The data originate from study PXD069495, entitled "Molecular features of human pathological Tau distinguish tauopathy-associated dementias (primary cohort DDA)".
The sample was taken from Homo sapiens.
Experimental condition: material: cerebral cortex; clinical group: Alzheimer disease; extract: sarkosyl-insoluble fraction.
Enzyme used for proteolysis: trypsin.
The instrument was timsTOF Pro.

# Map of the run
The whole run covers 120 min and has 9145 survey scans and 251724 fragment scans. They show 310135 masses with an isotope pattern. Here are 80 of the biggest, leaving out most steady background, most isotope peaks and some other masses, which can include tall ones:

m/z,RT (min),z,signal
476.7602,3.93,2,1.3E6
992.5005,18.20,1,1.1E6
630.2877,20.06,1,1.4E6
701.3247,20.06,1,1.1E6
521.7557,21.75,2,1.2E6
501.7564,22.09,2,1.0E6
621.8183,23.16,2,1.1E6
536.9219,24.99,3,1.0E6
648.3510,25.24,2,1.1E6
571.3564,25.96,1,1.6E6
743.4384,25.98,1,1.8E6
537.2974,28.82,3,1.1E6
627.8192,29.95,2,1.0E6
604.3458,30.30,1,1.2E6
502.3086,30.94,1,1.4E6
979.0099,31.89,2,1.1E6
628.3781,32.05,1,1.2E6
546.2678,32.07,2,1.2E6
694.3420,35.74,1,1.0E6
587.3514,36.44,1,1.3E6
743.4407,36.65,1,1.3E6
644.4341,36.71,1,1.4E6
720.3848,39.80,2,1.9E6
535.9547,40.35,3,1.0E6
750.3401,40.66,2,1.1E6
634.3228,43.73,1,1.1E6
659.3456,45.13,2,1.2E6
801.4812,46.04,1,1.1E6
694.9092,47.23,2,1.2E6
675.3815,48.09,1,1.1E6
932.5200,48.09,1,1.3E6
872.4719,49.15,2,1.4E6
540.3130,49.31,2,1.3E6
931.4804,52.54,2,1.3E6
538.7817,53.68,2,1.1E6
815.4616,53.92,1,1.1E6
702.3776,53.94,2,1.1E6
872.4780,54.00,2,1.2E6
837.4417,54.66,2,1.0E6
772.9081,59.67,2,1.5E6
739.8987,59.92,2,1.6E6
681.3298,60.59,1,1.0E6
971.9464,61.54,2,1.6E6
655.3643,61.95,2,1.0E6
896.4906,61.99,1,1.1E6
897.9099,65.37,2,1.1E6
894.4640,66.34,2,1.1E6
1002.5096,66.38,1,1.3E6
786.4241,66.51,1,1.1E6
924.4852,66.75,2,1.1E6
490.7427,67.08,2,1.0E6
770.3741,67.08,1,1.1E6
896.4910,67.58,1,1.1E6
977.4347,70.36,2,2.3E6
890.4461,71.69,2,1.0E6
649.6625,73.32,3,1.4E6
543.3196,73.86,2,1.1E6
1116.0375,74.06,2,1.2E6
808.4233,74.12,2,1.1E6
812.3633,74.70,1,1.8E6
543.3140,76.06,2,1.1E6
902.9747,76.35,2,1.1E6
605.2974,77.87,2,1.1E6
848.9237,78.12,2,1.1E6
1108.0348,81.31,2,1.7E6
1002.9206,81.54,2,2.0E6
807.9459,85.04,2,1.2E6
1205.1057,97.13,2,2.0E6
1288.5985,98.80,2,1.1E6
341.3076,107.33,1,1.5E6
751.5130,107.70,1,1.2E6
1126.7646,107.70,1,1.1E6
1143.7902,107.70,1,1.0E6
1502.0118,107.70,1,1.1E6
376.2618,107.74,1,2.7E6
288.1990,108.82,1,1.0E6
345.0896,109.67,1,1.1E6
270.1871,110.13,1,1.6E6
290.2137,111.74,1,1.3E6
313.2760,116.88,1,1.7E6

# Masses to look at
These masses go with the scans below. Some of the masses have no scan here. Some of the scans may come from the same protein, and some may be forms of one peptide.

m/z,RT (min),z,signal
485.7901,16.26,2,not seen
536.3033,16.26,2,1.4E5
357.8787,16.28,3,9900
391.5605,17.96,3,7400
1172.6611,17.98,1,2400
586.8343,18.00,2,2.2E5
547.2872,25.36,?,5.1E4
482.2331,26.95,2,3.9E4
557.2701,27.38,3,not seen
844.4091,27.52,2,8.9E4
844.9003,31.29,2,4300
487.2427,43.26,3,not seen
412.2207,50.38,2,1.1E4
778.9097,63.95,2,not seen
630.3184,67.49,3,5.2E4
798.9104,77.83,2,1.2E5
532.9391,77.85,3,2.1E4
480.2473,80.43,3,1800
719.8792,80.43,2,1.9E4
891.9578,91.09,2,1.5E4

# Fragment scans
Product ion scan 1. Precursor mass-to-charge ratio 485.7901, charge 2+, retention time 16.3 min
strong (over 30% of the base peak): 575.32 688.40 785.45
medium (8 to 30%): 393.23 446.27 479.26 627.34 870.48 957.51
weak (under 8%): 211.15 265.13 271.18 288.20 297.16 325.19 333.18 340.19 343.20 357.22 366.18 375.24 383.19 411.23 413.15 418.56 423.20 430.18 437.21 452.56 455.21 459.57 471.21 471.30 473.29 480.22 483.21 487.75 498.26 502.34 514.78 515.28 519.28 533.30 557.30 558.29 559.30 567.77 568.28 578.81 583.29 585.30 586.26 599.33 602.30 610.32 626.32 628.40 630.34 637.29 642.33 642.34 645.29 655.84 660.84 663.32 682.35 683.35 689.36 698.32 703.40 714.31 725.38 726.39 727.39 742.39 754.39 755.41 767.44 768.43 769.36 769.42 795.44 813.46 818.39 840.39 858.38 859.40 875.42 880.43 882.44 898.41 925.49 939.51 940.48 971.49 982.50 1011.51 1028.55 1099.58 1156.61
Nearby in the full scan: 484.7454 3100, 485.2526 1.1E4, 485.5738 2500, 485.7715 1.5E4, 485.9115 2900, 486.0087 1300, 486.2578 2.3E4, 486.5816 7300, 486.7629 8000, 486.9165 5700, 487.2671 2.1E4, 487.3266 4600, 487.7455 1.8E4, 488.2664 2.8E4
Fragment assignments:
288.20  y2 +IR
375.24  y3 +S
446.27  y4 +A
575.32  y5 +E
688.40  y6 +I
785.45  y7 +P
393.23  y7++
271.18  y2-NH3
557.30  y5-H2O
558.29  y5-NH3
767.44  y7-H2O
768.43  y7-NH3
340.19  int PIE
411.23  int PIEA
Best match: GKPIEASIR, probability 0.99

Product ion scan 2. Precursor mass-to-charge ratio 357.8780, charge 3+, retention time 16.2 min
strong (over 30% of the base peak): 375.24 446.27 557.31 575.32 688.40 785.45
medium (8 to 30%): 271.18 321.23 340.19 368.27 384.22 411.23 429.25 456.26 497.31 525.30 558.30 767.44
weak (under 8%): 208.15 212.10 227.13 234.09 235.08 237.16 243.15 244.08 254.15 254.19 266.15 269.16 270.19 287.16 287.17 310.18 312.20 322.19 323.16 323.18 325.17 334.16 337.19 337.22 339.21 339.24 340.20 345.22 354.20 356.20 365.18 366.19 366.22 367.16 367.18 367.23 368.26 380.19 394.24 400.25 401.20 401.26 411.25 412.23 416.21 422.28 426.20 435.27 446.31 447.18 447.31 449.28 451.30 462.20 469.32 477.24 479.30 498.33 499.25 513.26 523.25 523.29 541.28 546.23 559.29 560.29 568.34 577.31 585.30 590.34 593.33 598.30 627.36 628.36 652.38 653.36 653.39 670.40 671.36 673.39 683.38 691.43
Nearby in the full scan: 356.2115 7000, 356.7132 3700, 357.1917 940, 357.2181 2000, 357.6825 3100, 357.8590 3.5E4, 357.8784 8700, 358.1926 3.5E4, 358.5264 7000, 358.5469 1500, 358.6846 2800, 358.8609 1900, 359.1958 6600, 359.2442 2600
Against scan 1, this peptide measures about 101.05 Da heavier. The peaks in common include that scan's y3, y4, y5, y6 and y7.
Fragment assignments:
375.24  y3 +SIR
446.27  y4 +A
575.32  y5 +E
688.40  y6 +I
785.45  y7 +P
287.17  b3 +TGK
384.22  b4 +P
497.31  b5 +I
270.19  y2-H2O
271.18  y2-NH3
429.25  y4-NH3
557.31  y5-H2O
670.40  y6-H2O
767.44  y7-H2O
269.16  b3-H2O
479.30  b5-H2O
339.24  int KPI
340.19  int PIE
401.20  int IEAS
Best match: TGKPIEASIR, probability 0.99

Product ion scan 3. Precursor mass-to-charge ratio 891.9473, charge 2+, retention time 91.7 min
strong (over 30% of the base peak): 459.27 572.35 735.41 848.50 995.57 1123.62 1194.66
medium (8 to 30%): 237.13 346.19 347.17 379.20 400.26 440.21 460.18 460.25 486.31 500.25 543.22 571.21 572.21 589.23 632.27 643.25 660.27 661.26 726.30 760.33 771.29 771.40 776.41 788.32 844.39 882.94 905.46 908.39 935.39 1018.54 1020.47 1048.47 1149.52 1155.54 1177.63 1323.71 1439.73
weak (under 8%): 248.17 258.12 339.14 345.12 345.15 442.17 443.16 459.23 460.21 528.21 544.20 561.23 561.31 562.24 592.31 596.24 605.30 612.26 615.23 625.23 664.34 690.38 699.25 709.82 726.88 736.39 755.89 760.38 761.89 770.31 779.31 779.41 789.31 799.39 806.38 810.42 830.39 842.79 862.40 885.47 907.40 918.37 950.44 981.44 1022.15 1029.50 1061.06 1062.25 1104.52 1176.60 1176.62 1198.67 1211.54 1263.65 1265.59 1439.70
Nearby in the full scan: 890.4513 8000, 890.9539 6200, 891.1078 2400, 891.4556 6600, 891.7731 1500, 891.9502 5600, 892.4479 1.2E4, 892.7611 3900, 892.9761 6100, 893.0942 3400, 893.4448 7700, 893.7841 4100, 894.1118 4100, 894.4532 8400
Fragment assignments:
346.19  y3 +GNR
459.27  y4 +L
572.35  y5 +I
735.41  y6 +Y
848.50  y7 +I
995.57  y8 +F
1123.62  y9 +Q
1194.66  y10 +A
1323.71  y11 +E
345.15  b3 +WGT
460.18  b4 +D
589.23  b5 +E
660.27  b6 +A
788.32  b7 +Q
935.39  b8 +F
1048.47  b9 +I
1211.54  b10 +Y
1177.63  y10-NH3
761.89  y13-NH3++
442.17  b4-H2O
571.21  b5-H2O
770.31  b7-H2O
771.29  b7-NH3
918.37  b8-NH3
561.23  a5
632.27  a6
760.33  a7
1020.47  a9
882.94  precursor-H2O++
347.17  int AQF
Best match: WGTDEAQFIYILGNR, probability 0.98

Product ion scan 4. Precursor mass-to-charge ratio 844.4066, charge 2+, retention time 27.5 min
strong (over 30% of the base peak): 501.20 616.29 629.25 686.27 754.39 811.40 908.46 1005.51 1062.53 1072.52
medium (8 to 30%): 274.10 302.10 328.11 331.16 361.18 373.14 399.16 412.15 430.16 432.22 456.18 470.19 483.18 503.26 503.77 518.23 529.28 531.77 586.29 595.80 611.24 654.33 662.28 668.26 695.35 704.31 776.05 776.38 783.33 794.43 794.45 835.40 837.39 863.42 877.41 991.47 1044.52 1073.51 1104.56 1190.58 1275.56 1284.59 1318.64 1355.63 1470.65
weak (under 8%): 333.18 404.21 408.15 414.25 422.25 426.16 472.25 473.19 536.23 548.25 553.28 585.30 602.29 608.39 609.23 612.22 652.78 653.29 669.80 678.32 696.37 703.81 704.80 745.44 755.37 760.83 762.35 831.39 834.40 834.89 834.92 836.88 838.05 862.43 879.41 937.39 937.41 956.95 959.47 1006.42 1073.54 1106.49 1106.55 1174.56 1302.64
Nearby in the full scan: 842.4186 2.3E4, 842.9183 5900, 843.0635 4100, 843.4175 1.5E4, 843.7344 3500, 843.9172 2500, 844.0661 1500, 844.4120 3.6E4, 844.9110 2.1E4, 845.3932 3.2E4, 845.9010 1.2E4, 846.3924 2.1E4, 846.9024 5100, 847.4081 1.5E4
Fragment assignments:
333.18  y3 +DAK
404.21  y4 +A
616.29  y6 +PD
877.41  y8 +FN
1106.49  y10 +ND
414.25  b4
696.37  b7 +PAN
811.40  b8 +D
1072.52  b10 +FN
585.30  b11++ +P
1284.59  b12 +D
1355.63  b13 +A
678.32  b13++
1470.65  b14 +D
669.80  b13-NH3++
762.35  b15-H2O++
1044.52  a10
835.40  precursor-H2O++
Best match: GTVRPANDFNPDADAK, probability 0.99

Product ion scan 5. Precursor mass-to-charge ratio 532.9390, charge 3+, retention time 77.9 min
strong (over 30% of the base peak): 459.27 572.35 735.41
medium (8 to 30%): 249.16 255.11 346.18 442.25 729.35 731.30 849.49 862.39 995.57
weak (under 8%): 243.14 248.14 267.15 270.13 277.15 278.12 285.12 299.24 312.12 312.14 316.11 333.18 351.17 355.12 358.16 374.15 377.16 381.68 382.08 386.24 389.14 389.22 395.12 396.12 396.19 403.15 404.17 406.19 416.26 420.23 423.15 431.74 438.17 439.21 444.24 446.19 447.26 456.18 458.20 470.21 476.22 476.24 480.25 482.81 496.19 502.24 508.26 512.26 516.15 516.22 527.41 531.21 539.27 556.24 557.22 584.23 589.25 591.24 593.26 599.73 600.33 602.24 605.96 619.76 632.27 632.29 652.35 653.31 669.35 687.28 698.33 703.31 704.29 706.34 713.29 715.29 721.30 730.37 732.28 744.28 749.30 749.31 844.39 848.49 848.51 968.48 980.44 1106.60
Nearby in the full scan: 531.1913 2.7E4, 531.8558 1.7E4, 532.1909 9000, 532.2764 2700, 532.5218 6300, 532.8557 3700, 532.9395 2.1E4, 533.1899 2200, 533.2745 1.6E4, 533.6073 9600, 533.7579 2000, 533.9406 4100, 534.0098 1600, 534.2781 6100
Compared with scan 3, the neutral mass is about 186.08 Da lighter. The peaks in common include scan 3's y3, y4, y5, y6, y7 and y8. Moved by the same mass: scan 3's b5 to 403.15 (b4 here), b7 to 602.24 (b6 here), b8 to 749.31 (b7 here), b9 to 862.39 (b8 here).
Fragment assignments:
346.18  y3 +GNR
459.27  y4 +L
572.35  y5 +I
735.41  y6 +Y
848.51  y7 +I
995.57  y8 +F
480.25  y12+++
403.15  b4
602.24  b6 +AQ
749.31  b7 +F
862.39  b8 +I
1106.60  y9-NH3
456.18  b5-H2O
584.23  b6-H2O
731.30  b7-H2O
732.28  b7-NH3
844.39  b8-H2O
249.16  int IY-CO
277.15  int IY
316.11  int DEA
476.22  int EAQF
Best match: GTDEAQFIYILGNR, probability 0.99

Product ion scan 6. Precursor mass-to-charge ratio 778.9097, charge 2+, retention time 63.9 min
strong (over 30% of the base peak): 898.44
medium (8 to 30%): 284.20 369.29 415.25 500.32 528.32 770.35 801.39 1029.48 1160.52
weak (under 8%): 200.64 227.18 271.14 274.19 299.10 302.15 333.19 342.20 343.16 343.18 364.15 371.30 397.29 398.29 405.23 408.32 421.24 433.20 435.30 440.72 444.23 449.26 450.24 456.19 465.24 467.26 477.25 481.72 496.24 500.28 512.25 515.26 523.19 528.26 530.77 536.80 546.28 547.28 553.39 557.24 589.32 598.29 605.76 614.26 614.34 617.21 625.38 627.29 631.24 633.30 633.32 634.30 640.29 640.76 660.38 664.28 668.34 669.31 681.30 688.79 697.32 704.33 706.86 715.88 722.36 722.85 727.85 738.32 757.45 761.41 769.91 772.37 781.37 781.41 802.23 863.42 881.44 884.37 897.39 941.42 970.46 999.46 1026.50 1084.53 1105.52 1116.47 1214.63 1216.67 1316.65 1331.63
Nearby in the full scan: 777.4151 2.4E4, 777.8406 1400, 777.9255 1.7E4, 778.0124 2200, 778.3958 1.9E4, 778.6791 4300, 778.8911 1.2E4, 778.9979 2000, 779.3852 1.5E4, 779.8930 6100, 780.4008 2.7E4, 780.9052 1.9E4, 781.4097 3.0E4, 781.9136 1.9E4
Fragment assignments:
496.24  y4
633.30  y5 +H
704.33  y6 +A
801.39  y7 +P
898.44  y8 +P
1029.48  y9 +M
1160.52  y10 +M
722.36  y13++ +LGL
227.18  b2 +IL
284.20  b3 +G
397.29  b4 +L
528.32  b5 +M
440.72  y8-H2O++
369.29  a4
769.91  precursor-H2O++
302.15  int GLM
Best match: ILGLMMPPAHYDAK, probability 0.99

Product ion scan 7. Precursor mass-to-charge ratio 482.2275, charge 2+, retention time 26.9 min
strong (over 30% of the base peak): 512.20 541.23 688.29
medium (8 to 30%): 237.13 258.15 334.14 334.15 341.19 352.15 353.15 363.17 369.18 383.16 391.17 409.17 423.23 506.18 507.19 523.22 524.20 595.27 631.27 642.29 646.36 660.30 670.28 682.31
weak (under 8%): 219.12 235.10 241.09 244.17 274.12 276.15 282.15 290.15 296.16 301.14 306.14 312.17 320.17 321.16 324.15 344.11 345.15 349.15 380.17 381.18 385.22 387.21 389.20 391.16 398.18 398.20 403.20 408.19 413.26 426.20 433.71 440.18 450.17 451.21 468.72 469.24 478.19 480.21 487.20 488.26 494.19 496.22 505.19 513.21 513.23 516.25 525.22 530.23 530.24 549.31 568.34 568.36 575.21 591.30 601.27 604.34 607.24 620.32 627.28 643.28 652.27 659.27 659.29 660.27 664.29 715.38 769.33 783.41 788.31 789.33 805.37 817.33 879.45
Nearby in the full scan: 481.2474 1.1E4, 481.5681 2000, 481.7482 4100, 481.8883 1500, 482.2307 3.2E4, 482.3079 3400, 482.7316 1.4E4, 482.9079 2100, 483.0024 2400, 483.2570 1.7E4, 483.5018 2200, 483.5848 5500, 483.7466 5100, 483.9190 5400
Fragment assignments:
276.15  y2 +EK
423.23  y3 +F
595.27  y5 +GD
682.31  y6 +S
398.20  y7++ +L
282.15  b3 +GE[-18.0106]L
369.18  b4 +S
426.20  b5 +G
541.23  b6 +D
688.29  b7 +F
817.33  b8 +E
258.15  y2-H2O
664.29  y6-H2O
408.19  b5-H2O
523.22  b6-H2O
670.28  b7-H2O
341.19  a4
513.23  a6
660.30  a7
Best match: GE[-18.0106]LSGDFEK, probability 0.85; or other, probability 0.15

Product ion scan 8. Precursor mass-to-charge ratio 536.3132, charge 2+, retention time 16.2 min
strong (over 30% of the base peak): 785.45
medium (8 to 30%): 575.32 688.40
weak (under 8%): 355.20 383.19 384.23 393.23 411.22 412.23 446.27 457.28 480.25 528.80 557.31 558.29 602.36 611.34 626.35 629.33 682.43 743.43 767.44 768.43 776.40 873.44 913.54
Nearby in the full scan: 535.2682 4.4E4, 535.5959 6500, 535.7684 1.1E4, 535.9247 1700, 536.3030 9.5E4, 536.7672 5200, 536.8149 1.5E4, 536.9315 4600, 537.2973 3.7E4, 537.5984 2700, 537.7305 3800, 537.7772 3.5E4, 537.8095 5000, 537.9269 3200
Same neutral mass as scan 2, in a different charge state and at about the same time. Shared peaks include scan 2's b4, y4, y5, y6 and y7.
Fragment assignments:
446.27  y4
575.32  y5 +E
688.40  y6 +I
785.45  y7 +P
393.23  y7++
913.54  y8 +K
457.28  y8++
384.23  b4
626.35  b6 +IE
557.31  y5-H2O
558.29  y5-NH3
767.44  y7-H2O
768.43  y7-NH3
411.22  int PIEA
611.34  int PIEASI
Best match: TGKPIEASIR, probability 0.99

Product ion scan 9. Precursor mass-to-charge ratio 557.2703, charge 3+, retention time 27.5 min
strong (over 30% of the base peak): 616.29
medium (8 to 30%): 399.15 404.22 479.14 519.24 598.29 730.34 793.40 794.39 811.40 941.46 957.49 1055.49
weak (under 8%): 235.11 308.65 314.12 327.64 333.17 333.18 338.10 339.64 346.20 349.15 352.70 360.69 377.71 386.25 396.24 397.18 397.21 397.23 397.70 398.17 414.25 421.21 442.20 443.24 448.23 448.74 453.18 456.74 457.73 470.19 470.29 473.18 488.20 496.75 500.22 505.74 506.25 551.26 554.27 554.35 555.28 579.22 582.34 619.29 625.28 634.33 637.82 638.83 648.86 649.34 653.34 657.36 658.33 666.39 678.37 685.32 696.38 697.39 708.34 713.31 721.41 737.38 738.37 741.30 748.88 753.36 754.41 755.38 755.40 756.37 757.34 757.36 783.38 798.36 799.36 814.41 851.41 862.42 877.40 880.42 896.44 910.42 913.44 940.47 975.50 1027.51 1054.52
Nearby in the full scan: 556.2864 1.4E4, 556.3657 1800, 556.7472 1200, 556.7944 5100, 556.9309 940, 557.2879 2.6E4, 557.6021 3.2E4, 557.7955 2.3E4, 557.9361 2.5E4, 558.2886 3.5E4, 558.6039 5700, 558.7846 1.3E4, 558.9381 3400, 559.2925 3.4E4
Against scan 4, this peptide measures about 18.01 Da lighter. Recurring here: scan 4's b4, b7, y3, y4, y6 and y8. Shifted by that mass: that scan's b8 to 793.40, b10 to 1054.52.
Fragment assignments:
333.17  y3 +DAK
404.22  y4 +A
519.24  y5 +D
616.29  y6 +P
308.65  y6++
730.34  y7 +N
877.40  y8 +F
756.37  y14++
414.25  b4
582.34  b6 +PA
696.38  b7 +N
793.40  b8 +D[-18.0106]
397.21  b8++
940.47  b9 +F
1054.52  b10 +N
598.29  y6-H2O
713.31  y7-NH3
396.24  b4-H2O
678.37  b7-H2O
625.28  b12-NH3++
386.25  a4
554.35  a6
551.26  precursor-H2O+++
398.17  int NPDA
399.15  int PDAD
470.19  int PDADA
473.18  int ND[-18.0106]FN
Best match: GTVRPAND[-18.0106]FNPDADAK, probability 0.85; or other, probability 0.15

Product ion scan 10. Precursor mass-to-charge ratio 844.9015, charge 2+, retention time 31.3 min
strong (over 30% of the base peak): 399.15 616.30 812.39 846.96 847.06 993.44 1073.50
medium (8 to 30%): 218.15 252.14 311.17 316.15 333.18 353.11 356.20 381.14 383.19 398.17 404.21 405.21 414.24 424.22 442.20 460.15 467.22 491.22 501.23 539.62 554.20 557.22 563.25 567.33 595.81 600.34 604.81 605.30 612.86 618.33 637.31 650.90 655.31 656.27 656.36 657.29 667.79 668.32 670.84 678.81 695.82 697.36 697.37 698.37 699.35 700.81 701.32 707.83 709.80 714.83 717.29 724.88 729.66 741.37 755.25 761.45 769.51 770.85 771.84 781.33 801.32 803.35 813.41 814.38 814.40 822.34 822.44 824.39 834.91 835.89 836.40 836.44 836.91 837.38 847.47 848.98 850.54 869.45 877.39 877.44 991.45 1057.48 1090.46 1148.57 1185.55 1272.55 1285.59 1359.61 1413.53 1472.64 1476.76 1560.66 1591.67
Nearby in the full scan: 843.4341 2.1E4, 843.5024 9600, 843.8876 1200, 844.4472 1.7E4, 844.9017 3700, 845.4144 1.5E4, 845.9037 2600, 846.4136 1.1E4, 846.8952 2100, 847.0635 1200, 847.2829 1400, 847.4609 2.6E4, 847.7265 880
Against scan 4, this peptide measures about 0.99 Da heavier. Recurring here: scan 4's b4, y3, y4, y6 and y8. Moved by the same mass, divided by the ion's charge: that scan's b7 to 697.36, b8 to 812.39, b10 to 1073.50, b12 to 1285.59, b13++ to 678.81.
Fragment assignments:
218.15  y2 +AK
333.18  y3 +D
404.21  y4 +A
616.30  y6 +PD
877.39  y8 +FN
414.24  b4
697.36  b7 +PAN[+0.9840]
812.39  b8 +D
1073.50  b10 +FN
1285.59  b12 +PD
678.81  b13++ +A
771.84  b15++ +DA
316.15  y3-NH3
501.23  y5-H2O
707.83  y13-NH3++
835.89  precursor-H2O++
836.40  precursor-NH3++
398.17  int NPDA
399.15  int PAN[+0.9840]D
Best match: GTVRPAN[+0.9840]DFNPDADAK, probability 0.95

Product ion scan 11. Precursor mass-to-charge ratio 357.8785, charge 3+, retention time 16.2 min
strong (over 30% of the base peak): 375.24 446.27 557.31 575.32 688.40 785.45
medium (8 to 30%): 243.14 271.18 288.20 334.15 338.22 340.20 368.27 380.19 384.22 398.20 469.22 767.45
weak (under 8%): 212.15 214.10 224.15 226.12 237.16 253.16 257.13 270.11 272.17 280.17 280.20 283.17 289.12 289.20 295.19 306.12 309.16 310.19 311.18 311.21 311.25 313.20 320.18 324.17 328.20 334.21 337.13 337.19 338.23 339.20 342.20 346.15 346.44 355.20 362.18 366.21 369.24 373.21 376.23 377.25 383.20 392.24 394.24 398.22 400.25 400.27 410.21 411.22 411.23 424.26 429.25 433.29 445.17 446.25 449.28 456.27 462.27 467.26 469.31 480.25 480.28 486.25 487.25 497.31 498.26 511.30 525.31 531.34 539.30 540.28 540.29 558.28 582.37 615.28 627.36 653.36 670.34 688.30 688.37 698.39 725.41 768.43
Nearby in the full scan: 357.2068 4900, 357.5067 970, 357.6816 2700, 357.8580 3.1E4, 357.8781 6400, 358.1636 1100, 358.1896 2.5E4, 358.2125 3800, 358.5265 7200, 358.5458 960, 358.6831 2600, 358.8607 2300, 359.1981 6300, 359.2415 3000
Same precursor as scan 2 and at about the same time. The peaks in common include scan 2's b5, y3, y4, y5, y6 and y7.
Fragment assignments:
288.20  y2 +IR
375.24  y3 +S
446.27  y4 +A
575.32  y5 +E
688.40  y6 +I
785.45  y7 +P
497.31  b5
271.18  y2-NH3
429.25  y4-NH3
557.31  y5-H2O
767.45  y7-H2O
768.43  y7-NH3
366.21  b4-H2O
480.28  b5-NH3
340.20  b7-H2O++
Best match: TGKPIEASIR, probability 0.99

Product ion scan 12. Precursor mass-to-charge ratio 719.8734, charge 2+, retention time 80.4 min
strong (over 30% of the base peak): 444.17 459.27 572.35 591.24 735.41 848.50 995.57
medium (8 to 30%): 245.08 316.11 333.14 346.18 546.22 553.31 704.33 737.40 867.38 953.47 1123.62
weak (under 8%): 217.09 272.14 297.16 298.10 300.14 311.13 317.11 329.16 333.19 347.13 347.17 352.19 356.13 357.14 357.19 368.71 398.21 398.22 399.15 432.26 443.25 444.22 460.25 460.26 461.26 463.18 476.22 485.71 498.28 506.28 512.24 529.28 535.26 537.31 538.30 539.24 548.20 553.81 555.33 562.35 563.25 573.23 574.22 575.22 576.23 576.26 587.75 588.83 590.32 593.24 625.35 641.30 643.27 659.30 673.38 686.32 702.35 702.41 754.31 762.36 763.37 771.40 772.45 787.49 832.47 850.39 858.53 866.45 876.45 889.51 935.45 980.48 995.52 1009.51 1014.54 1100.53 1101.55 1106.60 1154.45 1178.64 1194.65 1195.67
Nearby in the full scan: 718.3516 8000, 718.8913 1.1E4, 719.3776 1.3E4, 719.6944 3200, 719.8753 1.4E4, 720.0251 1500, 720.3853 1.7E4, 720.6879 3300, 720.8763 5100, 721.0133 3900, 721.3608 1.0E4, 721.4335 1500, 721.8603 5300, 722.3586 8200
Relative to scan 5, this peptide measures about 158.06 Da lighter. The peaks in common include scan 5's y3, y4, y5, y6, y7 and y8. Shifted by that mass: that scan's b6 to 444.17 (b4 here), b7 to 591.24 (b5 here), b8 to 704.33 (b6 here).
Fragment assignments:
346.18  y3 +GNR
459.27  y4 +L
572.35  y5 +I
735.41  y6 +Y
848.50  y7 +I
995.57  y8 +F
1123.62  y9 +Q
245.08  b2 +DE
316.11  b3 +A
444.17  b4 +Q
591.24  b5 +F
704.33  b6 +I
867.38  b7 +Y
980.48  b8 +I
272.14  y2-NH3
329.16  y3-NH3
555.33  y5-NH3
1106.60  y9-NH3
553.81  y9-NH3++
298.10  b3-H2O
573.23  b5-H2O
574.22  b5-NH3
686.32  b6-H2O
217.09  a2
537.31  int FIYI
Best match: DEAQFIYILGNR, probability 0.99

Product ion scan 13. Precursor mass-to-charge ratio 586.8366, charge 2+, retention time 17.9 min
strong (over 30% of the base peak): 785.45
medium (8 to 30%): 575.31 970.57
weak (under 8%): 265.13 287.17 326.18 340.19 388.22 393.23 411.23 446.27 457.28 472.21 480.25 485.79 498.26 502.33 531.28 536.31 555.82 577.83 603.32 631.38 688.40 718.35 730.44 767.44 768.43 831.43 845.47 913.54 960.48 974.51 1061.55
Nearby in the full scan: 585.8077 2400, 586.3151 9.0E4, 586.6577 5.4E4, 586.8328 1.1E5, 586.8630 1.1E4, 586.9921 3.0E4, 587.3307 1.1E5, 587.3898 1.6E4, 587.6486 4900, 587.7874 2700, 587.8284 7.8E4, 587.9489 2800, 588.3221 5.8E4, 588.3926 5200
Against scan 11, this peptide measures about 101.04 Da heavier. Recurring here: scan 11's y4, y5, y6 and y7.
Fragment assignments:
446.27  y4
575.31  y5 +E
688.40  y6 +I
785.45  y7 +P
393.23  y7++
913.54  y8 +K
457.28  y8++
970.57  y9 +G
485.79  y9++
536.31  y10++ +T
388.22  b4
767.44  y7-H2O
768.43  y7-NH3
577.83  precursor-H2O++
287.17  int TGK
340.19  int PIE
498.26  int PIEAS
Best match: TTGKPIEASIR, probability 0.99
Likely co-fragmented peptide: LSEDVEQVKK (2+), giving y4 502.33, y5 631.38, y6 730.44, y7 845.47, y8 974.51, y9 1061.55

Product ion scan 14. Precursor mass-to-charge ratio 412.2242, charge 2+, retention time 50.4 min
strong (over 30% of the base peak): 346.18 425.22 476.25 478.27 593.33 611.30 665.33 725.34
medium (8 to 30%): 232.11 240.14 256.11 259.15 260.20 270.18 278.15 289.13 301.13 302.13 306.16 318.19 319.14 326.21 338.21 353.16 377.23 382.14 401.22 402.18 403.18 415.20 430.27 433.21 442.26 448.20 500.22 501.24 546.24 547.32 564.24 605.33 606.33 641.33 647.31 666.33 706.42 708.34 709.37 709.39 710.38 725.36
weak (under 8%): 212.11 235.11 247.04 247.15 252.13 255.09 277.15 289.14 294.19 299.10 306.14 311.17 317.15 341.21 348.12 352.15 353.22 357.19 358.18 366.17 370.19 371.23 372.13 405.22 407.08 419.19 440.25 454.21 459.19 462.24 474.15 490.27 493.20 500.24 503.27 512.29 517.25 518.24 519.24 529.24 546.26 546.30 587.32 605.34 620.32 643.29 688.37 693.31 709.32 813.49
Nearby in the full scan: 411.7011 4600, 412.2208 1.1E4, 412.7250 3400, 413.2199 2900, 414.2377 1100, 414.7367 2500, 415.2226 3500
Fragment assignments:
260.20  y2 +IK
478.27  y4 +SM
641.33  y5 +Y
346.18  b3 +S[-18.0106]LY
433.21  b4 +S
564.24  b5 +M
415.20  b4-H2O
546.24  b5-H2O
318.19  a3
Best match: S[-18.0106]LYSMIK, probability 0.85; or other, probability 0.15

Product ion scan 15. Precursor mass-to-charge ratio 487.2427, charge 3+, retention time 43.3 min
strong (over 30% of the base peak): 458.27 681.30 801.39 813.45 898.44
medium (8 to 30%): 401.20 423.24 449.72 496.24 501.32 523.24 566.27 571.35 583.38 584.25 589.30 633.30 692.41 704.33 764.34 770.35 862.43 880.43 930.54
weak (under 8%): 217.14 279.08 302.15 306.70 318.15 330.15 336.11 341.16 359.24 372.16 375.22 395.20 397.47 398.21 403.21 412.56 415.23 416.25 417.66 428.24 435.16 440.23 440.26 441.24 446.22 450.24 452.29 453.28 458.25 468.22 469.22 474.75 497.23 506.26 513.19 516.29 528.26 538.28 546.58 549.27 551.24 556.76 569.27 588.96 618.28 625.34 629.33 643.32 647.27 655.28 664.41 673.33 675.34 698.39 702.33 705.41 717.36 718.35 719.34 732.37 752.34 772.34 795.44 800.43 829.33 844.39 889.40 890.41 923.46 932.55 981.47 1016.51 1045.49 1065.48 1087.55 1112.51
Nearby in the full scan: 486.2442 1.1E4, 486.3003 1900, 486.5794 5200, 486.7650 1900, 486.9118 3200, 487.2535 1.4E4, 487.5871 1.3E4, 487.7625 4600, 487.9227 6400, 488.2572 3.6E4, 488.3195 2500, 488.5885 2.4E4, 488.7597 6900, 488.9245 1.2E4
Against scan 6, the neutral mass is about 97.10 Da lighter. Recurring here: that scan's y4, y5, y6, y7 and y8.
Fragment assignments:
496.24  y4
633.30  y5 +H
704.33  y6 +A
801.39  y7 +P
401.20  y7++
898.44  y8 +P
449.72  y8++
1045.49  y9 +M[+15.9949]
523.24  y9++
880.43  y8-H2O
302.15  int GLM
403.21  int PPAH
469.22  int PAHY
566.27  int PPAHY
584.25  int PAHYD
655.28  int PAHYDA
681.30  int PPAHYD
Best match: LGLMM[+15.9949]PPAHYDAK, probability 0.90; or LGLM[+15.9949]MPPAHYDAK, probability 0.05

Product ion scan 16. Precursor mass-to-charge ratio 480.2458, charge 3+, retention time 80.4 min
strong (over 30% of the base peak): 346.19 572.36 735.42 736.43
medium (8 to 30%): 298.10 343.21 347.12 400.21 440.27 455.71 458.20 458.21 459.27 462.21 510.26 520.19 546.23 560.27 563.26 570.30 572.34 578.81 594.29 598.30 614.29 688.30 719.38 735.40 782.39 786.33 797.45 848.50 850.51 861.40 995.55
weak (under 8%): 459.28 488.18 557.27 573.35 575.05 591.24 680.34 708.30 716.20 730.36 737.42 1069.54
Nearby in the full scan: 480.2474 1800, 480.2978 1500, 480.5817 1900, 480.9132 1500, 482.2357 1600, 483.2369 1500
Same neutral mass as scan 12, in a different charge state and at about the same time. Shared peaks include scan 12's b5, y3, y4, y5, y6, y7 and y8.
Fragment assignments:
346.19  y3 +GNR
459.27  y4 +L
572.36  y5 +I
735.42  y6 +Y
848.50  y7 +I
995.55  y8 +F
591.24  b5
298.10  b3-H2O
Best match: DEAQFIYILGNR, probability 0.90

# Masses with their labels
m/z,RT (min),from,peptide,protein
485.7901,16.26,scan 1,GKPIEASIR,ANXA6
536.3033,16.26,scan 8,TGKPIEASIR,ANXA6
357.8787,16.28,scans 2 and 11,TGKPIEASIR,ANXA6
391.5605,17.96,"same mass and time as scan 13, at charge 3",TTGKPIEASIR,ANXA6
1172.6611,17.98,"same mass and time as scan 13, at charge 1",TTGKPIEASIR,ANXA6
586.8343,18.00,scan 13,TTGKPIEASIR,ANXA6
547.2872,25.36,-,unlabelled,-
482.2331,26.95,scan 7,GE[-18.0106]LSGDFEK,ANXA6
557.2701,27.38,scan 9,GTVRPAND[-18.0106]FNPDADAK,ANXA6
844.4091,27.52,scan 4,GTVRPANDFNPDADAK,ANXA6
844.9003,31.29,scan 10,GTVRPAN[+0.9840]DFNPDADAK,ANXA6
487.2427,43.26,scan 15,LGLMM[+15.9949]PPAHYDAK (site uncertain),ANXA6
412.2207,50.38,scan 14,S[-18.0106]LYSMIK,ANXA6 (or a close relative)
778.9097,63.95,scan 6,ILGLMMPPAHYDAK,ANXA6
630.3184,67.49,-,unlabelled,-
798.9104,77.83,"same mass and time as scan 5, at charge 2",GTDEAQFIYILGNR,ANXA6
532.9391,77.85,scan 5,GTDEAQFIYILGNR,ANXA6
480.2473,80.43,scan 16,DEAQFIYILGNR,ANXA6
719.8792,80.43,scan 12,DEAQFIYILGNR,ANXA6
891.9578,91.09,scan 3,WGTDEAQFIYILGNR,ANXA6

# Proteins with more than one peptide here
- Scans 1, 2, 3, 4, 5, 6, 7, 8, 9, 10, 11, 12, 13, 14, 15 and 16: 11 peptides of Annexin A6 (ANXA6, P08133). These scans cover residues 192-206, 221-240, 300-306, 355-370 and 429-442 of its 673 residues. 1 of the peptides could also come from a close relative.